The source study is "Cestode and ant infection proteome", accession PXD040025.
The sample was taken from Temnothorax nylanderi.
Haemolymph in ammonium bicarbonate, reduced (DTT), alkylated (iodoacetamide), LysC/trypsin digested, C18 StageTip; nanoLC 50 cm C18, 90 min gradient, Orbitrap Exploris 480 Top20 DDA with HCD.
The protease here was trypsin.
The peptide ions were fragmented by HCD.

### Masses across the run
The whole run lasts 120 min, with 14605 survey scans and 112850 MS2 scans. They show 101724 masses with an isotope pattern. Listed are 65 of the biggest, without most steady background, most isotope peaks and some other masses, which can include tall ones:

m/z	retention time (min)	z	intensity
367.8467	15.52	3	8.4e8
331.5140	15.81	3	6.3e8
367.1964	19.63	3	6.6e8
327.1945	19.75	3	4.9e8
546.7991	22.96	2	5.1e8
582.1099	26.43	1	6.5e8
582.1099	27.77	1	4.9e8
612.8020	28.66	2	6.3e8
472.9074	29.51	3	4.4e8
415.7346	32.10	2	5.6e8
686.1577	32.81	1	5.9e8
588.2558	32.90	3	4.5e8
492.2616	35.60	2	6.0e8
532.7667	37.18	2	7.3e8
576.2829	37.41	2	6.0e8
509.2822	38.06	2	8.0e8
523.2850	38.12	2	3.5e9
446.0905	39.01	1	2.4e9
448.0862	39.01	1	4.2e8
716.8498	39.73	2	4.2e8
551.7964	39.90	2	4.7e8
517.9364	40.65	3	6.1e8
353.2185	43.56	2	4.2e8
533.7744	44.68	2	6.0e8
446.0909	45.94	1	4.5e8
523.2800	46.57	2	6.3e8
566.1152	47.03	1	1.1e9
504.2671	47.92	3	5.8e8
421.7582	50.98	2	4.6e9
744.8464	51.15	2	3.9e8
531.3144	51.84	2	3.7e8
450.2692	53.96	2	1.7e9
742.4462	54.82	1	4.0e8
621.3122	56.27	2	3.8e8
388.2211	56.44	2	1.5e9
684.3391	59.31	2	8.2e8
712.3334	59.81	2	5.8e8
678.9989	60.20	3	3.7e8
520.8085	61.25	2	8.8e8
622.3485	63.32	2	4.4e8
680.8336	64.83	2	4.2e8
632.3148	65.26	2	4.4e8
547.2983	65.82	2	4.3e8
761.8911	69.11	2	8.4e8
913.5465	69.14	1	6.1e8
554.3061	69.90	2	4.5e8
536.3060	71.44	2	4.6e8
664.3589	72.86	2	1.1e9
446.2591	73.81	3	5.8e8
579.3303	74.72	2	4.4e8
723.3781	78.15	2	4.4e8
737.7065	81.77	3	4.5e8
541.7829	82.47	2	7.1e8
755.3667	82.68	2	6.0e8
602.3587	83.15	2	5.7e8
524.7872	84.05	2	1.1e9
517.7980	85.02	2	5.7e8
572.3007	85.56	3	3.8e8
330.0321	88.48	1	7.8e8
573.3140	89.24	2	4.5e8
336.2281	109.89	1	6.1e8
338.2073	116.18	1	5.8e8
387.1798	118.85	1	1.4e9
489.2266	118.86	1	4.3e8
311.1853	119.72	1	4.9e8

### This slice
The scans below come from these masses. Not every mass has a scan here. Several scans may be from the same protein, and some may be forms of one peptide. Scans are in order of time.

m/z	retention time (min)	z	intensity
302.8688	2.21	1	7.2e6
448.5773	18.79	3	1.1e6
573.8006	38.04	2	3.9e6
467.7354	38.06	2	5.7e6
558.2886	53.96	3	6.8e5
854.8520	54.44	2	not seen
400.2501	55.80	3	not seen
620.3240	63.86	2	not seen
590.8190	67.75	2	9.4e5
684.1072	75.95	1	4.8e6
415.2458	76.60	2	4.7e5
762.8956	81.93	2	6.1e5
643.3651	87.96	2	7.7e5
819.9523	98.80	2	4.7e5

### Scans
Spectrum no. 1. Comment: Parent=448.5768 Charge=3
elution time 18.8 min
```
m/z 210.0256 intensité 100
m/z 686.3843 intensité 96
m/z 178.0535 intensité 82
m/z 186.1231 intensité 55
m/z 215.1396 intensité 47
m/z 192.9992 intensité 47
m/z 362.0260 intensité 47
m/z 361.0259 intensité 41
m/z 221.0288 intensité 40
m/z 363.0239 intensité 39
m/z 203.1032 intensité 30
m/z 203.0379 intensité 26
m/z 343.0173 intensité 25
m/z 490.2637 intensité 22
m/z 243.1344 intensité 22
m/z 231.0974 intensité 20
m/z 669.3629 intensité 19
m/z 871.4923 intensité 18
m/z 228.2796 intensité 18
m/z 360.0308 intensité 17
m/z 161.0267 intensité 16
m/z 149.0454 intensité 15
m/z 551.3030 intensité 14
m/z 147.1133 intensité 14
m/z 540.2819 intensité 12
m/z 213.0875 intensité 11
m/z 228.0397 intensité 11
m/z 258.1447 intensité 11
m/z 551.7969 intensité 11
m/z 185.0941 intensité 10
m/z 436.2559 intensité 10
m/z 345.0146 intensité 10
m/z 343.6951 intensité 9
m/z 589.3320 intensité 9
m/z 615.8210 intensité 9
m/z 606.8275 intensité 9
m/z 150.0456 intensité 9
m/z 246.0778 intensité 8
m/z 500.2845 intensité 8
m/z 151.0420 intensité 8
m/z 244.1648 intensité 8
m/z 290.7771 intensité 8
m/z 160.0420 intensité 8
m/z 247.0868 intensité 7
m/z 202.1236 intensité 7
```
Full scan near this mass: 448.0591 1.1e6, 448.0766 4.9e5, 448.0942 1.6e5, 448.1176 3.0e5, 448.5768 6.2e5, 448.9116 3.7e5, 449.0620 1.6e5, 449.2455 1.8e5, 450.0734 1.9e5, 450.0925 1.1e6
Assigned peaks: 147.1133 y1+, 490.2637 y4+, 589.3320 y5+, 686.3843 y6+, 343.6951 y6++, 436.2559 y8++, 551.3030 y10++, 615.8210 y11++, 243.1344 b2+, 258.1447 y2-NH3+, 669.3629 y6-NH3+, 215.1396 a2+, 540.2819 PVTNQ internal
Assignment: IETEGKPVTNQK
Estimated confidence: 99%
Other contenders: nothing close
From: ApaG domain-containing protein (DBV15_09006, A0A4S2KHF6, Temnothorax longispinosus)

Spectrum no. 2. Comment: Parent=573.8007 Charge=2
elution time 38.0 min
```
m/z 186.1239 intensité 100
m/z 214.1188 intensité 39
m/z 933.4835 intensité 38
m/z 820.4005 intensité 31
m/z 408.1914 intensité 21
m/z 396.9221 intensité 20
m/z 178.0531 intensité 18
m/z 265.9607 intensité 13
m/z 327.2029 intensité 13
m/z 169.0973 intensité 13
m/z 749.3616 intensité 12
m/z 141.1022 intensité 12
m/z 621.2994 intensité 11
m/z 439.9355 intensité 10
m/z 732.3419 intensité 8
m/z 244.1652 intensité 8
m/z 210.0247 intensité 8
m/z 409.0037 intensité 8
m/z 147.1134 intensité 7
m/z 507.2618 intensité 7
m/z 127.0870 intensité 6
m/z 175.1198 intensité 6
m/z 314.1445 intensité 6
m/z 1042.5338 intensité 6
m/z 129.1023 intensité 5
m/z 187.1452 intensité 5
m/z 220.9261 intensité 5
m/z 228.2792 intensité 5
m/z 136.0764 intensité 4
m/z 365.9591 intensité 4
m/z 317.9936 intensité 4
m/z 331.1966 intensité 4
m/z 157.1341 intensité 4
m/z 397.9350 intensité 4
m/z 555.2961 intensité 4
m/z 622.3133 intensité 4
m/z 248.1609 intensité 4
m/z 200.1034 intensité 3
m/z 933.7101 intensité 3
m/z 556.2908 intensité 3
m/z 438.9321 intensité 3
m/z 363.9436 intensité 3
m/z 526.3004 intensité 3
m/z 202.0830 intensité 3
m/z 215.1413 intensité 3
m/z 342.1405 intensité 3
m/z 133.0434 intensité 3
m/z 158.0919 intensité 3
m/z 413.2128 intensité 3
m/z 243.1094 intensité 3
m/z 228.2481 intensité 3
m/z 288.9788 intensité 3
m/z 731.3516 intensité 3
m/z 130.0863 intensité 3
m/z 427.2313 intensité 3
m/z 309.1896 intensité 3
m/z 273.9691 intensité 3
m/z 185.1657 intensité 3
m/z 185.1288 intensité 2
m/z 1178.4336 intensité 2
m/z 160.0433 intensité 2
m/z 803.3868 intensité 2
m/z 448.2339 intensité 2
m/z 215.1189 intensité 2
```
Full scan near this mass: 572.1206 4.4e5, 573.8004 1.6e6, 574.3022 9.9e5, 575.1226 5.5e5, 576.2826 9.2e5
Assigned peaks: 147.1134 y1+, 248.1609 y2+, 408.1914 y3+, 507.2618 y4+, 621.2994 y5+, 749.3616 y6+, 820.4005 y7+, 933.4835 y8+, 214.1188 b2+, 327.2029 b3+, 526.3004 b5+, 129.1023 y1-H2O+, 130.0863 y1-NH3+, 731.3516 y6-H2O+, 732.3419 y6-NH3+, 309.1896 b3-H2O+, 186.1239 a2+, 157.1341 LA-CO internal, 185.1288 LA internal, 200.1034 AQ internal, 243.1094 QN internal, 314.1445 AQN internal, 413.2128 AQNV internal, 427.2313 LAQN internal, 133.0434 imm. C(cam)
Assignment: NVLAQNVC(+57.02)TK
Estimated confidence: 99%
Other contenders: nothing close
From: ApaG domain-containing protein (DBV15_09006, A0A4S2KHF6, Temnothorax longispinosus)

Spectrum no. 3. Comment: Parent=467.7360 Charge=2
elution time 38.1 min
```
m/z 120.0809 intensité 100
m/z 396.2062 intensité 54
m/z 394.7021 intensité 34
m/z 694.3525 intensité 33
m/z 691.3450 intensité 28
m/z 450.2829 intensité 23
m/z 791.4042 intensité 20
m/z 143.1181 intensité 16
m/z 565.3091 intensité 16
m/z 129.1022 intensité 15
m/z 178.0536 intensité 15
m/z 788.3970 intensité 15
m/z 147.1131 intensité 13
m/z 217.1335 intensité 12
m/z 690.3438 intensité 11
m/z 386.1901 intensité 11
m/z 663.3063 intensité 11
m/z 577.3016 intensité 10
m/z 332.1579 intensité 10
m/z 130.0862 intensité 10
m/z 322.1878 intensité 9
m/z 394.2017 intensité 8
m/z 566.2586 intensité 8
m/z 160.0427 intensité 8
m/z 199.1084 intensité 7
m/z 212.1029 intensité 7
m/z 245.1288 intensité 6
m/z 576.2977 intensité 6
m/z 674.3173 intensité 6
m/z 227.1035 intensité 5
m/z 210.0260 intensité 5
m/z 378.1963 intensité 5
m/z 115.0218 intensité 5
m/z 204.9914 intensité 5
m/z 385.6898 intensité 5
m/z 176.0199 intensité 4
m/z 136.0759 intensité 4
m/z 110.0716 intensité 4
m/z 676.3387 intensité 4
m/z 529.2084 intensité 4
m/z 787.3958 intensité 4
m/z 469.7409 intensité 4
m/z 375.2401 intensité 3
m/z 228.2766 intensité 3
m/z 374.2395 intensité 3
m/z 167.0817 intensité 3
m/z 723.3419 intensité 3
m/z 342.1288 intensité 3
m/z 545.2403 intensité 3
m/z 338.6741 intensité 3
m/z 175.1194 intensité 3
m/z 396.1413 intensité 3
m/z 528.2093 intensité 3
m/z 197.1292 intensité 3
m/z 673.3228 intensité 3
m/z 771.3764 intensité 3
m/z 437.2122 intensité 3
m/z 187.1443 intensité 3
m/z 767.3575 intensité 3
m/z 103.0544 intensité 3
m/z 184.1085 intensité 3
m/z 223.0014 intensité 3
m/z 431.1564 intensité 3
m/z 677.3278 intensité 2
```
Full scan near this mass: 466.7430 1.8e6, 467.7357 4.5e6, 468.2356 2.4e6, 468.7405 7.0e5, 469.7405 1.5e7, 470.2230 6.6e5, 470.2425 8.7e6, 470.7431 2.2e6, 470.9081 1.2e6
Assigned peaks: 147.1131 y1+, 374.2395 y3+, 576.2977 y5+, 690.3438 y6+, 787.3958 y7+, 394.2017 y7++, 245.1288 b2+, 129.1022 y1-H2O+, 130.0862 y1-NH3+, 673.3228 y6-NH3+, 385.6898 y7-NH3++, 217.1335 a2+, 528.2093 PNSDN internal, 120.0809 imm. F
Assignment: FPNSDNLK
Estimated confidence: 98%
Other contenders: nothing close
From: Fatty acid synthase (DBV15_11794, A0A4S2KYG1, Temnothorax longispinosus)

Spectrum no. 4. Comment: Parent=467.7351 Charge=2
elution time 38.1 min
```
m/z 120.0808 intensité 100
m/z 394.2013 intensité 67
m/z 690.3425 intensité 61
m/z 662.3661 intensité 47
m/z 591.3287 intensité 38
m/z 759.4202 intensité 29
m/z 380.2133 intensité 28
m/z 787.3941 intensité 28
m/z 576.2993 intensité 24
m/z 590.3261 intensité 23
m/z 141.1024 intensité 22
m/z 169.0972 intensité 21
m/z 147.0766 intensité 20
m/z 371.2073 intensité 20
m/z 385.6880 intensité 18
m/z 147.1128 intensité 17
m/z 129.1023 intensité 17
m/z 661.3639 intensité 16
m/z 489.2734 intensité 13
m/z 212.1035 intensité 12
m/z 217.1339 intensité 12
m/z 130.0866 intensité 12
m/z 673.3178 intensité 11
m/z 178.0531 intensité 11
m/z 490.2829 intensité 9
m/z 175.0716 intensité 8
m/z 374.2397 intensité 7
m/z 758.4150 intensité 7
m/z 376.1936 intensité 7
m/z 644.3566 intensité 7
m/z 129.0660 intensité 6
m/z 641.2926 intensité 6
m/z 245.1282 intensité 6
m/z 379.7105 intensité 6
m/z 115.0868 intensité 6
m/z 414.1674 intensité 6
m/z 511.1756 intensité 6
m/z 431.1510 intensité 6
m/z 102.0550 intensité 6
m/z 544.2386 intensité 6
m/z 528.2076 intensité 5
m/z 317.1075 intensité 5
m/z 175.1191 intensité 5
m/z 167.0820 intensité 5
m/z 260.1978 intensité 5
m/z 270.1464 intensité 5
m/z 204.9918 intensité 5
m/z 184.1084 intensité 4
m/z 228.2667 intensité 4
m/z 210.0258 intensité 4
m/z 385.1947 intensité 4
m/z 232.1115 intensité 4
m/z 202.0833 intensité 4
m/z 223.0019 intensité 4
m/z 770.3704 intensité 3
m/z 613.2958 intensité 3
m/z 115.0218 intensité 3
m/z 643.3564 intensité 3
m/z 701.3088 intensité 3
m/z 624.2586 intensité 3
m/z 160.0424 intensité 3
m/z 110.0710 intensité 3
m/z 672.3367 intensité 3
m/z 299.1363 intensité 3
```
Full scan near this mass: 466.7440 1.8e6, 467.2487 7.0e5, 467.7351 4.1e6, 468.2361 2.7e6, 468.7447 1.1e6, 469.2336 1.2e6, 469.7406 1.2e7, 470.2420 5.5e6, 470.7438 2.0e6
The same precursor as scan 3 and at about the same time. Recurring here: scan 3's b2+, y1+, y3+, y5+, y6+, y7+ and y7++.
Assigned peaks: 147.1128 y1+, 260.1978 y2+, 374.2397 y3+, 576.2993 y5+, 690.3425 y6+, 787.3941 y7+, 394.2013 y7++, 245.1282 b2+, 129.1023 y1-H2O+, 130.0866 y1-NH3+, 672.3367 y6-H2O+, 673.3178 y6-NH3+, 770.3704 y7-NH3+, 385.1947 y7-H2O++, 385.6880 y7-NH3++, 217.1339 a2+, 184.1084 PN-CO internal, 202.0833 NS internal, 212.1035 PN internal, 299.1363 PNS internal, 317.1075 NSD internal, 431.1510 NSDN internal, 528.2076 PNSDN internal, 641.2926 PNSDNL internal, 120.0808 imm. F
Assignment: FPNSDNLK
Estimated confidence: 99%
Other contenders: nothing close
From: Fatty acid synthase (DBV15_11794, A0A4S2KYG1, Temnothorax longispinosus)

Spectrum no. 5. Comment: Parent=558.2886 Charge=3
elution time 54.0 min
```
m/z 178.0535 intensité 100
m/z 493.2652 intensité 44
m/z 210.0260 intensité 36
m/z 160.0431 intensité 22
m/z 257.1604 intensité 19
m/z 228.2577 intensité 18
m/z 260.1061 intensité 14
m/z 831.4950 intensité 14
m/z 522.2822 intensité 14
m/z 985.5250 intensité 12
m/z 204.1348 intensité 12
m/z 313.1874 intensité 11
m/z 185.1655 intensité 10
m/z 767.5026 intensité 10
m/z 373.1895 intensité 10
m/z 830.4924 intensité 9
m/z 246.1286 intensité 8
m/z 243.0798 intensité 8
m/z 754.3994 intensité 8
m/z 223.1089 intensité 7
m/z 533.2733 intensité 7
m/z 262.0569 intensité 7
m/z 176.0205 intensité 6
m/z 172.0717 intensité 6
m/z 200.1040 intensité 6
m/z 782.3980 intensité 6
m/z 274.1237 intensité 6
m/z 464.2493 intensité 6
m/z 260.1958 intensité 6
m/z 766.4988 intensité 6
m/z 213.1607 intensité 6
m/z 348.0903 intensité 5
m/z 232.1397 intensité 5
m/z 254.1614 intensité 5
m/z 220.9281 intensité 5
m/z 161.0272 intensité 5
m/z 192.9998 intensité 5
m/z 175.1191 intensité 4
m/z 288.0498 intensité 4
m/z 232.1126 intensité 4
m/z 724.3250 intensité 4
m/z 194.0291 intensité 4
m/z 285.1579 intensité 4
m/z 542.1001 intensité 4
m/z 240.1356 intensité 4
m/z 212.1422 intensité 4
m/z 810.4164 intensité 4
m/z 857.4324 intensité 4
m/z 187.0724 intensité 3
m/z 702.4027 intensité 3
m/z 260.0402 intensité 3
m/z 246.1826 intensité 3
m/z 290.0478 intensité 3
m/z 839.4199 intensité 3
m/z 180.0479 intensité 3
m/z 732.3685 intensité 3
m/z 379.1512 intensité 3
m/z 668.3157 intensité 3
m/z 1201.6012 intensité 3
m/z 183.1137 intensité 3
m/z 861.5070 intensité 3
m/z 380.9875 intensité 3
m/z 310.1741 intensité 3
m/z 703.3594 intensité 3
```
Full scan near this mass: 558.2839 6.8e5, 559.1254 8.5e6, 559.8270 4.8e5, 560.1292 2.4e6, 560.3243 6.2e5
Assigned peaks: 204.1348 y2+, 464.2493 y4+, 732.3685 y7+, 985.5250 y9+, 493.2652 y9++, 1201.6012 y11+, 260.1061 b2+, 373.1895 b3+, 232.1126 a2+
Assignment: VC(+57.02)LVTDPRPGNPYGK
Estimated confidence: 95%
Other contenders: nothing close
From: ApaG domain-containing protein (DBV15_09006, A0A4S2KHF6, Temnothorax longispinosus)

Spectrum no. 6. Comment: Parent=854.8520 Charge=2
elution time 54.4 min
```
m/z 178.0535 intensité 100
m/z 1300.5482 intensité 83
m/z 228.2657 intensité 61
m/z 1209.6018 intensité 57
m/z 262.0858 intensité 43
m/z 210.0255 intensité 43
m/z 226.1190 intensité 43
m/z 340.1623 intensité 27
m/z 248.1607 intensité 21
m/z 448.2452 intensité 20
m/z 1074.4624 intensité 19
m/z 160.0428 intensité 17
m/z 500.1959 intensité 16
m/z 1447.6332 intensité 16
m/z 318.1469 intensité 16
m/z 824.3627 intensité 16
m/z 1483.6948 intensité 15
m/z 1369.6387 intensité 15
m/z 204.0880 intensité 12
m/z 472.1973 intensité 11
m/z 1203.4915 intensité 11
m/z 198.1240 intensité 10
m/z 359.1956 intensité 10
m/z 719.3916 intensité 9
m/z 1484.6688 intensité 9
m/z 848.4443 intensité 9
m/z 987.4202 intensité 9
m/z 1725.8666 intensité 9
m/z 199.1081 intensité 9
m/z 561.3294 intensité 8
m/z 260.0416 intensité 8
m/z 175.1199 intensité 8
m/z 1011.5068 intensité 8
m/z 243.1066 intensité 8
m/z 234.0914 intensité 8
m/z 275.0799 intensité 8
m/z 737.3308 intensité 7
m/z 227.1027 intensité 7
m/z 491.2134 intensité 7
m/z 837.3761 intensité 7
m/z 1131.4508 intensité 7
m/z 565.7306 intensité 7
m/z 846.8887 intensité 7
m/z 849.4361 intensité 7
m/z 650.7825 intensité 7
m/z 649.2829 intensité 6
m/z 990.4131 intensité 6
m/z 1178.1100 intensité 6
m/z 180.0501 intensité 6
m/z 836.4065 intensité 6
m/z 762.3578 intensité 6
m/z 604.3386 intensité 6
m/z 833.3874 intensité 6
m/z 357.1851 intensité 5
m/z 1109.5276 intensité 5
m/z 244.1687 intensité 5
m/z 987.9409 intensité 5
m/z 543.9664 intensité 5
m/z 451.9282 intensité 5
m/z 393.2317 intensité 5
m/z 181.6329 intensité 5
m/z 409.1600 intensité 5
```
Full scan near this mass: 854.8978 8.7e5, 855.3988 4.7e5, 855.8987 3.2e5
Assigned peaks: 175.1199 y1+, 448.2452 y4+, 737.3308 y6+, 824.3627 y7+, 987.4202 y8+, 1074.4624 y9+, 1203.4915 y10+, 1300.5482 y11+, 650.7825 y11++, 1447.6332 y12+, 262.0858 b2+, 409.1600 b3+, 234.0914 a2+
Assignment: TC(+57.02)FPESYSC(+57.02)ESSVR
Estimated confidence: 99%
Other contenders: nothing close
From: ApaG domain-containing protein (DBV15_09006, A0A4S2KHF6, Temnothorax longispinosus)

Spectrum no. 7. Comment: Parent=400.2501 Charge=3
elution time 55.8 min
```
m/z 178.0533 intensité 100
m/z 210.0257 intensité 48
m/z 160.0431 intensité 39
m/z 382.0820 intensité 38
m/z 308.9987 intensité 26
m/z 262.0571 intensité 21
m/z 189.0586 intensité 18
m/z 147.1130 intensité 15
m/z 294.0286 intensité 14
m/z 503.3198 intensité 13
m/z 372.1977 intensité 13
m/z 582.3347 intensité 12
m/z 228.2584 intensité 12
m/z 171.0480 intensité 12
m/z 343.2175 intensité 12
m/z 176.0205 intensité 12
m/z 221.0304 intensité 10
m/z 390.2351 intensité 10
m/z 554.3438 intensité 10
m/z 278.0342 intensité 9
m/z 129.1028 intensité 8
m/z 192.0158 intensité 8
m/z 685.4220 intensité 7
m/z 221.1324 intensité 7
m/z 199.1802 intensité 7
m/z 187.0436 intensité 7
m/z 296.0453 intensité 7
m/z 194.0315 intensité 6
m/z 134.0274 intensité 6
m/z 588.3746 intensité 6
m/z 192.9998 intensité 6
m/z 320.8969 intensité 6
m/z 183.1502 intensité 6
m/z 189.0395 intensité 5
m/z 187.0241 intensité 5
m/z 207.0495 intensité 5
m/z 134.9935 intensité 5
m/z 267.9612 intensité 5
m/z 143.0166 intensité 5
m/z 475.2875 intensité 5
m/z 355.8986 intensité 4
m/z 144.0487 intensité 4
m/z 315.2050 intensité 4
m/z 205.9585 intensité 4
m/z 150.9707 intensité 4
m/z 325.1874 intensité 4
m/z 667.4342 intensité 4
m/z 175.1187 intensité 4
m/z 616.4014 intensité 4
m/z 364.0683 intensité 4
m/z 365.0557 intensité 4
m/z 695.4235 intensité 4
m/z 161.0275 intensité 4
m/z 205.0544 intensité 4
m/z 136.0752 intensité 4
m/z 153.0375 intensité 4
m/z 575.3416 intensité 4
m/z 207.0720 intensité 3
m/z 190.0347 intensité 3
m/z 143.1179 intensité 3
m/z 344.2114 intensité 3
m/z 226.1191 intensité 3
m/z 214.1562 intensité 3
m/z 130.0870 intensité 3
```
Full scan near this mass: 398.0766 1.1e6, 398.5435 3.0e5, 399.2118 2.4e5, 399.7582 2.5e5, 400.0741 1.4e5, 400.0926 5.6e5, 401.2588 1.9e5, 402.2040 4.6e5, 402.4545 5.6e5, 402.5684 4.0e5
Assigned peaks: 147.1130 y1+, 390.2351 y4+, 503.3198 y5+, 616.4014 y6+, 372.1977 b3+, 582.3347 b5+, 695.4235 b6+, 129.1028 y1-H2O+, 130.0870 y1-NH3+, 315.2050 y3-H2O+, 554.3438 a5+
Assignment: RNTPLLLGSVK isolated at M+1
Estimated confidence: 80%
Other contenders: nothing close
From: Fatty acid synthase (DBV15_11794, A0A4S2KYG1, Temnothorax longispinosus), if the peptide is right

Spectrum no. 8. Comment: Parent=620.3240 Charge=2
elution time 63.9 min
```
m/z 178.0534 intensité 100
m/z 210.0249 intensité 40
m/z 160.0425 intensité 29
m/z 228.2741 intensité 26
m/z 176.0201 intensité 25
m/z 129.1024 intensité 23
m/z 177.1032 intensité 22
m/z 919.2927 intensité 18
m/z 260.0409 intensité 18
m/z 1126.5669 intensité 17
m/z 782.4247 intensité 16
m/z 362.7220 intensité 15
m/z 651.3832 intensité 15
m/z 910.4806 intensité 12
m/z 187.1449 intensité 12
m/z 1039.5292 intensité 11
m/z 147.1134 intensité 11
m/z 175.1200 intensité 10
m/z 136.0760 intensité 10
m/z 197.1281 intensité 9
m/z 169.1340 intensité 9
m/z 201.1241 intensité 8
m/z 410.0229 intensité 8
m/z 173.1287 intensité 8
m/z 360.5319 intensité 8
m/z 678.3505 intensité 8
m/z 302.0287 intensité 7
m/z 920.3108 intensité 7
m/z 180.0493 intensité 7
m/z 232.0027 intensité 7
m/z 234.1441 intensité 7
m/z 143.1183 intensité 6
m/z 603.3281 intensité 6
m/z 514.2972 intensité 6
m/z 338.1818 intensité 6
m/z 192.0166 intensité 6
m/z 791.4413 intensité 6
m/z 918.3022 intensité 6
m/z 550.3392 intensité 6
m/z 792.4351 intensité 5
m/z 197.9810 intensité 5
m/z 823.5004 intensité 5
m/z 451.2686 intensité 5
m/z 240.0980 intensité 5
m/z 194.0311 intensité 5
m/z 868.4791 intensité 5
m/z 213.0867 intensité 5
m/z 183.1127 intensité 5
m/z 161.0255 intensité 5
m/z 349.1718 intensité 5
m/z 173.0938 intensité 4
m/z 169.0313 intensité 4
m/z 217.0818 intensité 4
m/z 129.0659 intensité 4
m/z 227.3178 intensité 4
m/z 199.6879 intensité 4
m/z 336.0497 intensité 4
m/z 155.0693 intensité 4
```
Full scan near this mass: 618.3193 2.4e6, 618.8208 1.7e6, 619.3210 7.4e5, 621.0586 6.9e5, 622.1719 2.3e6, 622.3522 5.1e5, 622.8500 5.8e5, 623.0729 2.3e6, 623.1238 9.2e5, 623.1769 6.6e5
Assigned peaks: 175.1200 y1+, 338.1818 y2+, 451.2686 y3+, 550.3392 y4+, 651.3832 y5+, 782.4247 y6+, 910.4806 y7+, 1039.5292 y8+, 1126.5669 y9+, 201.1241 b2+, 183.1127 b2-H2O+, 173.1287 a2+, 136.0760 imm. Y
Assignment: ISEQMTVIYR
Estimated confidence: 99%
Other contenders: nothing close
From: ApaG domain-containing protein (DBV15_09006, A0A4S2KHF6, Temnothorax longispinosus)

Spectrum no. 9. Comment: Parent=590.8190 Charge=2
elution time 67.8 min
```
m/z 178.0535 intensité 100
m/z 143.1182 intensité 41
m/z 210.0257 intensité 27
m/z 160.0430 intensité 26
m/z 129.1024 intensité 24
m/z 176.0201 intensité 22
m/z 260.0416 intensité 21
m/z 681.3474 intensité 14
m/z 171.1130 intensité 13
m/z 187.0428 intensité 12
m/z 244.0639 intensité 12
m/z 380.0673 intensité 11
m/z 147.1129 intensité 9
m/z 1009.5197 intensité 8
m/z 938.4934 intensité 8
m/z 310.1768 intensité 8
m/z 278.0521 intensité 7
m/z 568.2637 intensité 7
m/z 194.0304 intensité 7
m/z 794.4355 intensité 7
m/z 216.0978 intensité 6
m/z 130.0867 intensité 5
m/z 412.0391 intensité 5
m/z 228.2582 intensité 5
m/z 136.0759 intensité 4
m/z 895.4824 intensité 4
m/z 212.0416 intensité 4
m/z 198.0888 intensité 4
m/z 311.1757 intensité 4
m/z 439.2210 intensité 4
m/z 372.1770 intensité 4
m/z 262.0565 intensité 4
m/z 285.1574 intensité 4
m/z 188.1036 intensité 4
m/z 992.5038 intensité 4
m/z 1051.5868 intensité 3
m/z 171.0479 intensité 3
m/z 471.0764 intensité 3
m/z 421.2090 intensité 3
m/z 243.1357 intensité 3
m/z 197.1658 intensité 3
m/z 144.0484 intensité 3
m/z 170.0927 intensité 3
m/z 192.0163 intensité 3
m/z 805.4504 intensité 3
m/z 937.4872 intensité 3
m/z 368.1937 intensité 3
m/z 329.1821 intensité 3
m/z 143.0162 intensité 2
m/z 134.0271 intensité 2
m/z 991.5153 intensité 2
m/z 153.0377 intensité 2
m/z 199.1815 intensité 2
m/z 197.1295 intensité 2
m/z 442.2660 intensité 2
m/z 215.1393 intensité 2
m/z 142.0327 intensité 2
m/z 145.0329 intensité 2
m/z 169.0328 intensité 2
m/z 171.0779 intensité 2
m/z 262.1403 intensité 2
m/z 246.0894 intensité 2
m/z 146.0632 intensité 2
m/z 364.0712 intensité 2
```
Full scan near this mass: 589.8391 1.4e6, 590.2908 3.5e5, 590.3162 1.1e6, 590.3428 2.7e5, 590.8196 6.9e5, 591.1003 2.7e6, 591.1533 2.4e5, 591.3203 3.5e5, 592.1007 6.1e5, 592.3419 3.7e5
Assigned peaks: 147.1129 y1+, 310.1768 y2+, 439.2210 y3+, 568.2637 y4+, 681.3474 y5+, 794.4355 y6+, 895.4824 y7+, 1009.5197 y8+, 171.1130 b2+, 285.1574 b3+, 129.1024 y1-H2O+, 130.0867 y1-NH3+, 421.2090 y3-H2O+, 991.5153 y8-H2O+, 992.5038 y8-NH3+, 368.1937 b4-H2O+, 143.1182 a2+, 329.1821 NTI internal, 372.1770 LEE internal, 442.2660 NTIL internal, 136.0759 imm. Y
Assignment: AVNTILEEYK isolated at M+1
Estimated confidence: 99%
Other contenders: nothing close
From: Fatty acid synthase (DBV15_11794, A0A4S2KYG1, Temnothorax longispinosus)

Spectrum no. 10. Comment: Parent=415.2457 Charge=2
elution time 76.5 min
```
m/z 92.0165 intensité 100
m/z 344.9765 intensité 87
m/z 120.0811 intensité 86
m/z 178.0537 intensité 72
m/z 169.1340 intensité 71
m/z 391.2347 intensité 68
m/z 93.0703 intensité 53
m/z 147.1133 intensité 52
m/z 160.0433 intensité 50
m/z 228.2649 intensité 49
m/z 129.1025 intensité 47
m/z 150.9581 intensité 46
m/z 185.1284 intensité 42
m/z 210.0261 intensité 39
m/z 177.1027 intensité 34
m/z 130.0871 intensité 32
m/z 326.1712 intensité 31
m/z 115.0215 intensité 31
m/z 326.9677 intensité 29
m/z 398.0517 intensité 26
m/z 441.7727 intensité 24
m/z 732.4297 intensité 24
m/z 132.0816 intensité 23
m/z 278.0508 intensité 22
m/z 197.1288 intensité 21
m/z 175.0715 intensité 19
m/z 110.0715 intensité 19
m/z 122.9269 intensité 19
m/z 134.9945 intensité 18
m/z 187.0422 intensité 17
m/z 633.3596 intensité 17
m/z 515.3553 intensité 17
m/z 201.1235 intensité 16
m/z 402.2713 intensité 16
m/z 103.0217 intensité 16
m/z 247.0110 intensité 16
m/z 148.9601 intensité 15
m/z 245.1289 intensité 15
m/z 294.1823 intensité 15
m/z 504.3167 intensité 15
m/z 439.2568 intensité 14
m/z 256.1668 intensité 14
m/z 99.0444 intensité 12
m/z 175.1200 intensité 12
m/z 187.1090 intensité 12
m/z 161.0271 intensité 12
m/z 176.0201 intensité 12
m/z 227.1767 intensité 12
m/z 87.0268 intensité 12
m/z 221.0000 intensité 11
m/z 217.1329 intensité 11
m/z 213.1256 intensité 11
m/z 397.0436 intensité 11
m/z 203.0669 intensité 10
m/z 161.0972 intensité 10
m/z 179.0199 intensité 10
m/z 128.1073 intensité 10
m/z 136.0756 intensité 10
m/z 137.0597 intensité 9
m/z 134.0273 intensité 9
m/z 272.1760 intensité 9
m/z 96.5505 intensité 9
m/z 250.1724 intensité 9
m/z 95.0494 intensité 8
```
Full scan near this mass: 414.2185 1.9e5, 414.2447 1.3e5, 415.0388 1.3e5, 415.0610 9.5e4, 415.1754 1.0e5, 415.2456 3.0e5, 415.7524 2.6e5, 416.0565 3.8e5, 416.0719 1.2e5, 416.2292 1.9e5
Assigned peaks: 147.1133 y1+, 391.2347 y3+, 504.3167 y4+, 633.3596 y5+, 732.4297 y6+, 197.1288 b2+, 326.1712 b3+, 439.2568 b4+, 129.1025 y1-H2O+, 130.0871 y1-NH3+, 169.1340 a2+
Assignment: PVELLMK
Estimated confidence: 98%
Other contenders: nothing close
From: ApaG domain-containing protein (DBV15_09006, A0A4S2KHF6, Temnothorax longispinosus)

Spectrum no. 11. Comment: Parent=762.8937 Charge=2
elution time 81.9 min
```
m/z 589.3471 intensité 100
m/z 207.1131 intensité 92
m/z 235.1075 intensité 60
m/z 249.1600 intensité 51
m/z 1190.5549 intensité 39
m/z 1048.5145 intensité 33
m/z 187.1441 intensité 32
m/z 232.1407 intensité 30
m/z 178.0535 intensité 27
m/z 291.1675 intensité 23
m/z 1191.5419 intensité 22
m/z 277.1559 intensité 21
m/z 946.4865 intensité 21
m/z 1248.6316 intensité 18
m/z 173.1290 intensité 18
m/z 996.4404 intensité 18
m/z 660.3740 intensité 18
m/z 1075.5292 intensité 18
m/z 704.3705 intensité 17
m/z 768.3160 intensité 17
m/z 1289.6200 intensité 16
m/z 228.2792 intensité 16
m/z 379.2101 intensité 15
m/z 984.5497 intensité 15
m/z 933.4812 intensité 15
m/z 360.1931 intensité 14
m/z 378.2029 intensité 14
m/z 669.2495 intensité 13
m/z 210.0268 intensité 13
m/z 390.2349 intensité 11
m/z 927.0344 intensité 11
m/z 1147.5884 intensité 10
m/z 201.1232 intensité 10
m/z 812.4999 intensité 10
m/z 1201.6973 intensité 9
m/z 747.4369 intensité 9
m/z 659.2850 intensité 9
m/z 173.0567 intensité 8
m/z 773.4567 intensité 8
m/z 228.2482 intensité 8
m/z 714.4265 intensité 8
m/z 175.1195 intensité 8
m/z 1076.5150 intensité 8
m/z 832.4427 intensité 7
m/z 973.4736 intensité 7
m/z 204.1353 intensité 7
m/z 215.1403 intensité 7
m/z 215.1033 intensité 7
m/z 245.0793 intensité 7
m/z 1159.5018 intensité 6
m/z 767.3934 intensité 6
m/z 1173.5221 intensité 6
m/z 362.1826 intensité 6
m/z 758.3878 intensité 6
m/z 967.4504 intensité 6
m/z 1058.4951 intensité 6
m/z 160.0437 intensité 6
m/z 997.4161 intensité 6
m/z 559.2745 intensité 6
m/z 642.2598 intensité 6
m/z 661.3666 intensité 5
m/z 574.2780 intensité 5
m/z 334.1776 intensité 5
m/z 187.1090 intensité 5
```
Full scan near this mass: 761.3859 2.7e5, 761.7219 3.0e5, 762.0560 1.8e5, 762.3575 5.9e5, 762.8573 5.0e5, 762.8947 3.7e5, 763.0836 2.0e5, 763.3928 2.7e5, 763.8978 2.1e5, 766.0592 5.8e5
Assigned peaks: 204.1353 y2+, 291.1675 y3+, 390.2349 y4+, 660.3740 y7+, 773.4567 y8+, 933.4812 y9+, 1048.5145 y10+, 1147.5884 y11+, 1248.6316 y12+, 277.1559 b2+, 378.2029 b3+, 187.1090 y2-NH3+, 360.1931 b3-H2O+, 249.1600 a2+
Assignment: LYTVDC(+57.02)LGNVVSGK
Estimated confidence: 99%
Other contenders: nothing close
From: ApaG domain-containing protein (DBV15_09006, A0A4S2KHF6, Temnothorax longispinosus)
Further peaks fit a co-eluting peptide: SFVDENQDPLFGR/2 at m/z 762.36, with 175.1195 y1+, 232.1407 y2+, 235.1075 b2+, 334.1776 b3+, 379.2101 y3+, 589.3471 y5+, 1075.5292 y9+, 1190.5549 y10+, 1289.6200 y11+

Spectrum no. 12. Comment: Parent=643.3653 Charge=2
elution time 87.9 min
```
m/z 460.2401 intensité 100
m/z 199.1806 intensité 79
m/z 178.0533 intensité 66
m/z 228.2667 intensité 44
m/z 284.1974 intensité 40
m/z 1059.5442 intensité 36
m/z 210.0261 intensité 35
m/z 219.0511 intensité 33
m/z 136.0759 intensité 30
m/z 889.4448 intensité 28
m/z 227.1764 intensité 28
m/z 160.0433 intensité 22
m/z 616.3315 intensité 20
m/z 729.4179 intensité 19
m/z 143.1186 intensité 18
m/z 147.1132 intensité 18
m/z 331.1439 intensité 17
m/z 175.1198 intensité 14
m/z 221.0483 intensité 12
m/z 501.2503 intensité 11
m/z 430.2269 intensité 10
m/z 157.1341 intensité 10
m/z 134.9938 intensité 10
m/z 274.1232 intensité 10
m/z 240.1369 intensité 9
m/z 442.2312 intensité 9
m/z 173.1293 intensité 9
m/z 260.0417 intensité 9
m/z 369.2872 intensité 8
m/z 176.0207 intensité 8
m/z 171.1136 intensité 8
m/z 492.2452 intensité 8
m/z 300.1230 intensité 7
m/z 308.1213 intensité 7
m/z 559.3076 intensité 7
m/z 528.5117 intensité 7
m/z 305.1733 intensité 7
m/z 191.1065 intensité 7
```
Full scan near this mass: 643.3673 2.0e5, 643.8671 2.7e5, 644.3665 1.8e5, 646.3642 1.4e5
Assigned peaks: 147.1132 y1+, 460.2401 y4+, 559.3076 y5+, 616.3315 y6+, 729.4179 y7+, 889.4448 y8+, 1059.5442 y10+, 227.1764 b2+, 284.1974 b3+, 442.2312 y4-H2O+, 199.1806 a2+, 143.1186 IG-CO internal, 171.1136 IG internal, 274.1232 IC(+57.02) internal, 331.1439 GIC(+57.02) internal
Assignment: IIGIC(+57.02)LGVPSEK
Estimated confidence: 99%
Other contenders: nothing close
From: ApaG domain-containing protein (DBV15_09006, A0A4S2KHF6, Temnothorax longispinosus)

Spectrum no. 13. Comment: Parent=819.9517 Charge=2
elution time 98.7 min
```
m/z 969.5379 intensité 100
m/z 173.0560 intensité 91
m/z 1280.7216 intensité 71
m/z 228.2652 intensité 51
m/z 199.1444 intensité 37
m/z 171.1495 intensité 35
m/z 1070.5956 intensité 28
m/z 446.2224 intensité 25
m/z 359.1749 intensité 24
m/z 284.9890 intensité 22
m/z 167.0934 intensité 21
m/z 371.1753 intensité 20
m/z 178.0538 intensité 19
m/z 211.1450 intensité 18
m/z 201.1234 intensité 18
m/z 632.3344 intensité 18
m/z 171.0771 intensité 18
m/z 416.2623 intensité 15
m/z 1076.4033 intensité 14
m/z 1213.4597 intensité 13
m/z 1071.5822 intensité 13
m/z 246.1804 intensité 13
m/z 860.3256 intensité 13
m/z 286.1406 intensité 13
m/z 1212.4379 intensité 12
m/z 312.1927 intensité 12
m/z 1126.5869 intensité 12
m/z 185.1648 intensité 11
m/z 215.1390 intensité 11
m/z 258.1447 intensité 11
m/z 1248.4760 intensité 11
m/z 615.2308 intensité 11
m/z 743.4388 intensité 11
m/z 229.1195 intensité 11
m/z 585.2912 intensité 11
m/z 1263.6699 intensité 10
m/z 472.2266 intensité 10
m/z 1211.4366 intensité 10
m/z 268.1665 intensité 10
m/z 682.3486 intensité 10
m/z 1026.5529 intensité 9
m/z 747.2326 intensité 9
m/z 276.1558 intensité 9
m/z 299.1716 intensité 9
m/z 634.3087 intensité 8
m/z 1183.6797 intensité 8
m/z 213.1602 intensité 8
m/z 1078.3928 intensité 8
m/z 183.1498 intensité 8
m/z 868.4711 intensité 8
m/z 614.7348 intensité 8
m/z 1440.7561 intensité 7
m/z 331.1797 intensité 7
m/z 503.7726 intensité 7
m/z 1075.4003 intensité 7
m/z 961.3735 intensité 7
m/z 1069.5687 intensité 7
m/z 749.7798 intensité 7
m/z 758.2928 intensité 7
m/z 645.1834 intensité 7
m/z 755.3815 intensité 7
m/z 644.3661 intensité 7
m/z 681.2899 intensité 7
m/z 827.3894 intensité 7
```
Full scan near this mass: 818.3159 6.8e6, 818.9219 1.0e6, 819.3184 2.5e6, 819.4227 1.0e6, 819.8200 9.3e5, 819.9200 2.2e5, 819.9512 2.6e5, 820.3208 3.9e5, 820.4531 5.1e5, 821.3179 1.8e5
Assigned peaks: 416.2623 y3+, 743.4388 y6+, 969.5379 y8+, 1070.5956 y9+, 1183.6797 y10+, 1280.7216 y11+, 1440.7561 y12+, 199.1444 b2+, 359.1749 b3+, 171.1495 a2+, 331.1797 a3+, 312.1927 PLT internal, 371.1753 C(+57.02)PL internal, 472.2266 C(+57.02)PLT internal
Assignment: VVC(+57.02)PLTPEVLDQLR
Estimated confidence: 99%
Other contenders: nothing close
From: ApaG domain-containing protein (DBV15_09006, A0A4S2KHF6, Temnothorax longispinosus)

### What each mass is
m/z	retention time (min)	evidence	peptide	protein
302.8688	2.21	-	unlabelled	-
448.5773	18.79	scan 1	IETEGKPVTNQK	ApaG domain-containing protein (A0A4S2KHF6)
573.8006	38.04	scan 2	NVLAQNVC(+57.02)TK	ApaG domain-containing protein (A0A4S2KHF6)
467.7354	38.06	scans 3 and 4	FPNSDNLK	Fatty acid synthase (A0A4S2KYG1)
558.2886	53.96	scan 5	VC(+57.02)LVTDPRPGNPYGK	ApaG domain-containing protein (A0A4S2KHF6)
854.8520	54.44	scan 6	TC(+57.02)FPESYSC(+57.02)ESSVR	ApaG domain-containing protein (A0A4S2KHF6)
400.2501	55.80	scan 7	RNTPLLLGSVK isolated at M+1 (uncertain)	Fatty acid synthase (A0A4S2KYG1), if the peptide is right
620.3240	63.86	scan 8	ISEQMTVIYR	ApaG domain-containing protein (A0A4S2KHF6)
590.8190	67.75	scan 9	AVNTILEEYK isolated at M+1	Fatty acid synthase (A0A4S2KYG1)
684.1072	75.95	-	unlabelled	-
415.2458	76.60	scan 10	PVELLMK	ApaG domain-containing protein (A0A4S2KHF6)
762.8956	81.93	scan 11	LYTVDC(+57.02)LGNVVSGK	ApaG domain-containing protein (A0A4S2KHF6)
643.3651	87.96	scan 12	IIGIC(+57.02)LGVPSEK	ApaG domain-containing protein (A0A4S2KHF6)
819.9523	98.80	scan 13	VVC(+57.02)PLTPEVLDQLR	ApaG domain-containing protein (A0A4S2KHF6)

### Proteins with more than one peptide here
- Scans 1, 2, 5, 6, 8, 10, 11, 12 and 13: 9 peptides of ApaG domain-containing protein (DBV15_09006, A0A4S2KHF6, Temnothorax longispinosus). These scans cover residues 482-495, 504-513, 537-548, 589-602, 635-656, 694-722 and 730-736 of its 880 residues.
- Scans 3, 4 and 9: 2 peptides of Fatty acid synthase (DBV15_11794, A0A4S2KYG1, Temnothorax longispinosus). These scans cover residues 30-37 and 1087-1096 of its 2333 residues. Scan 7 may belong here too.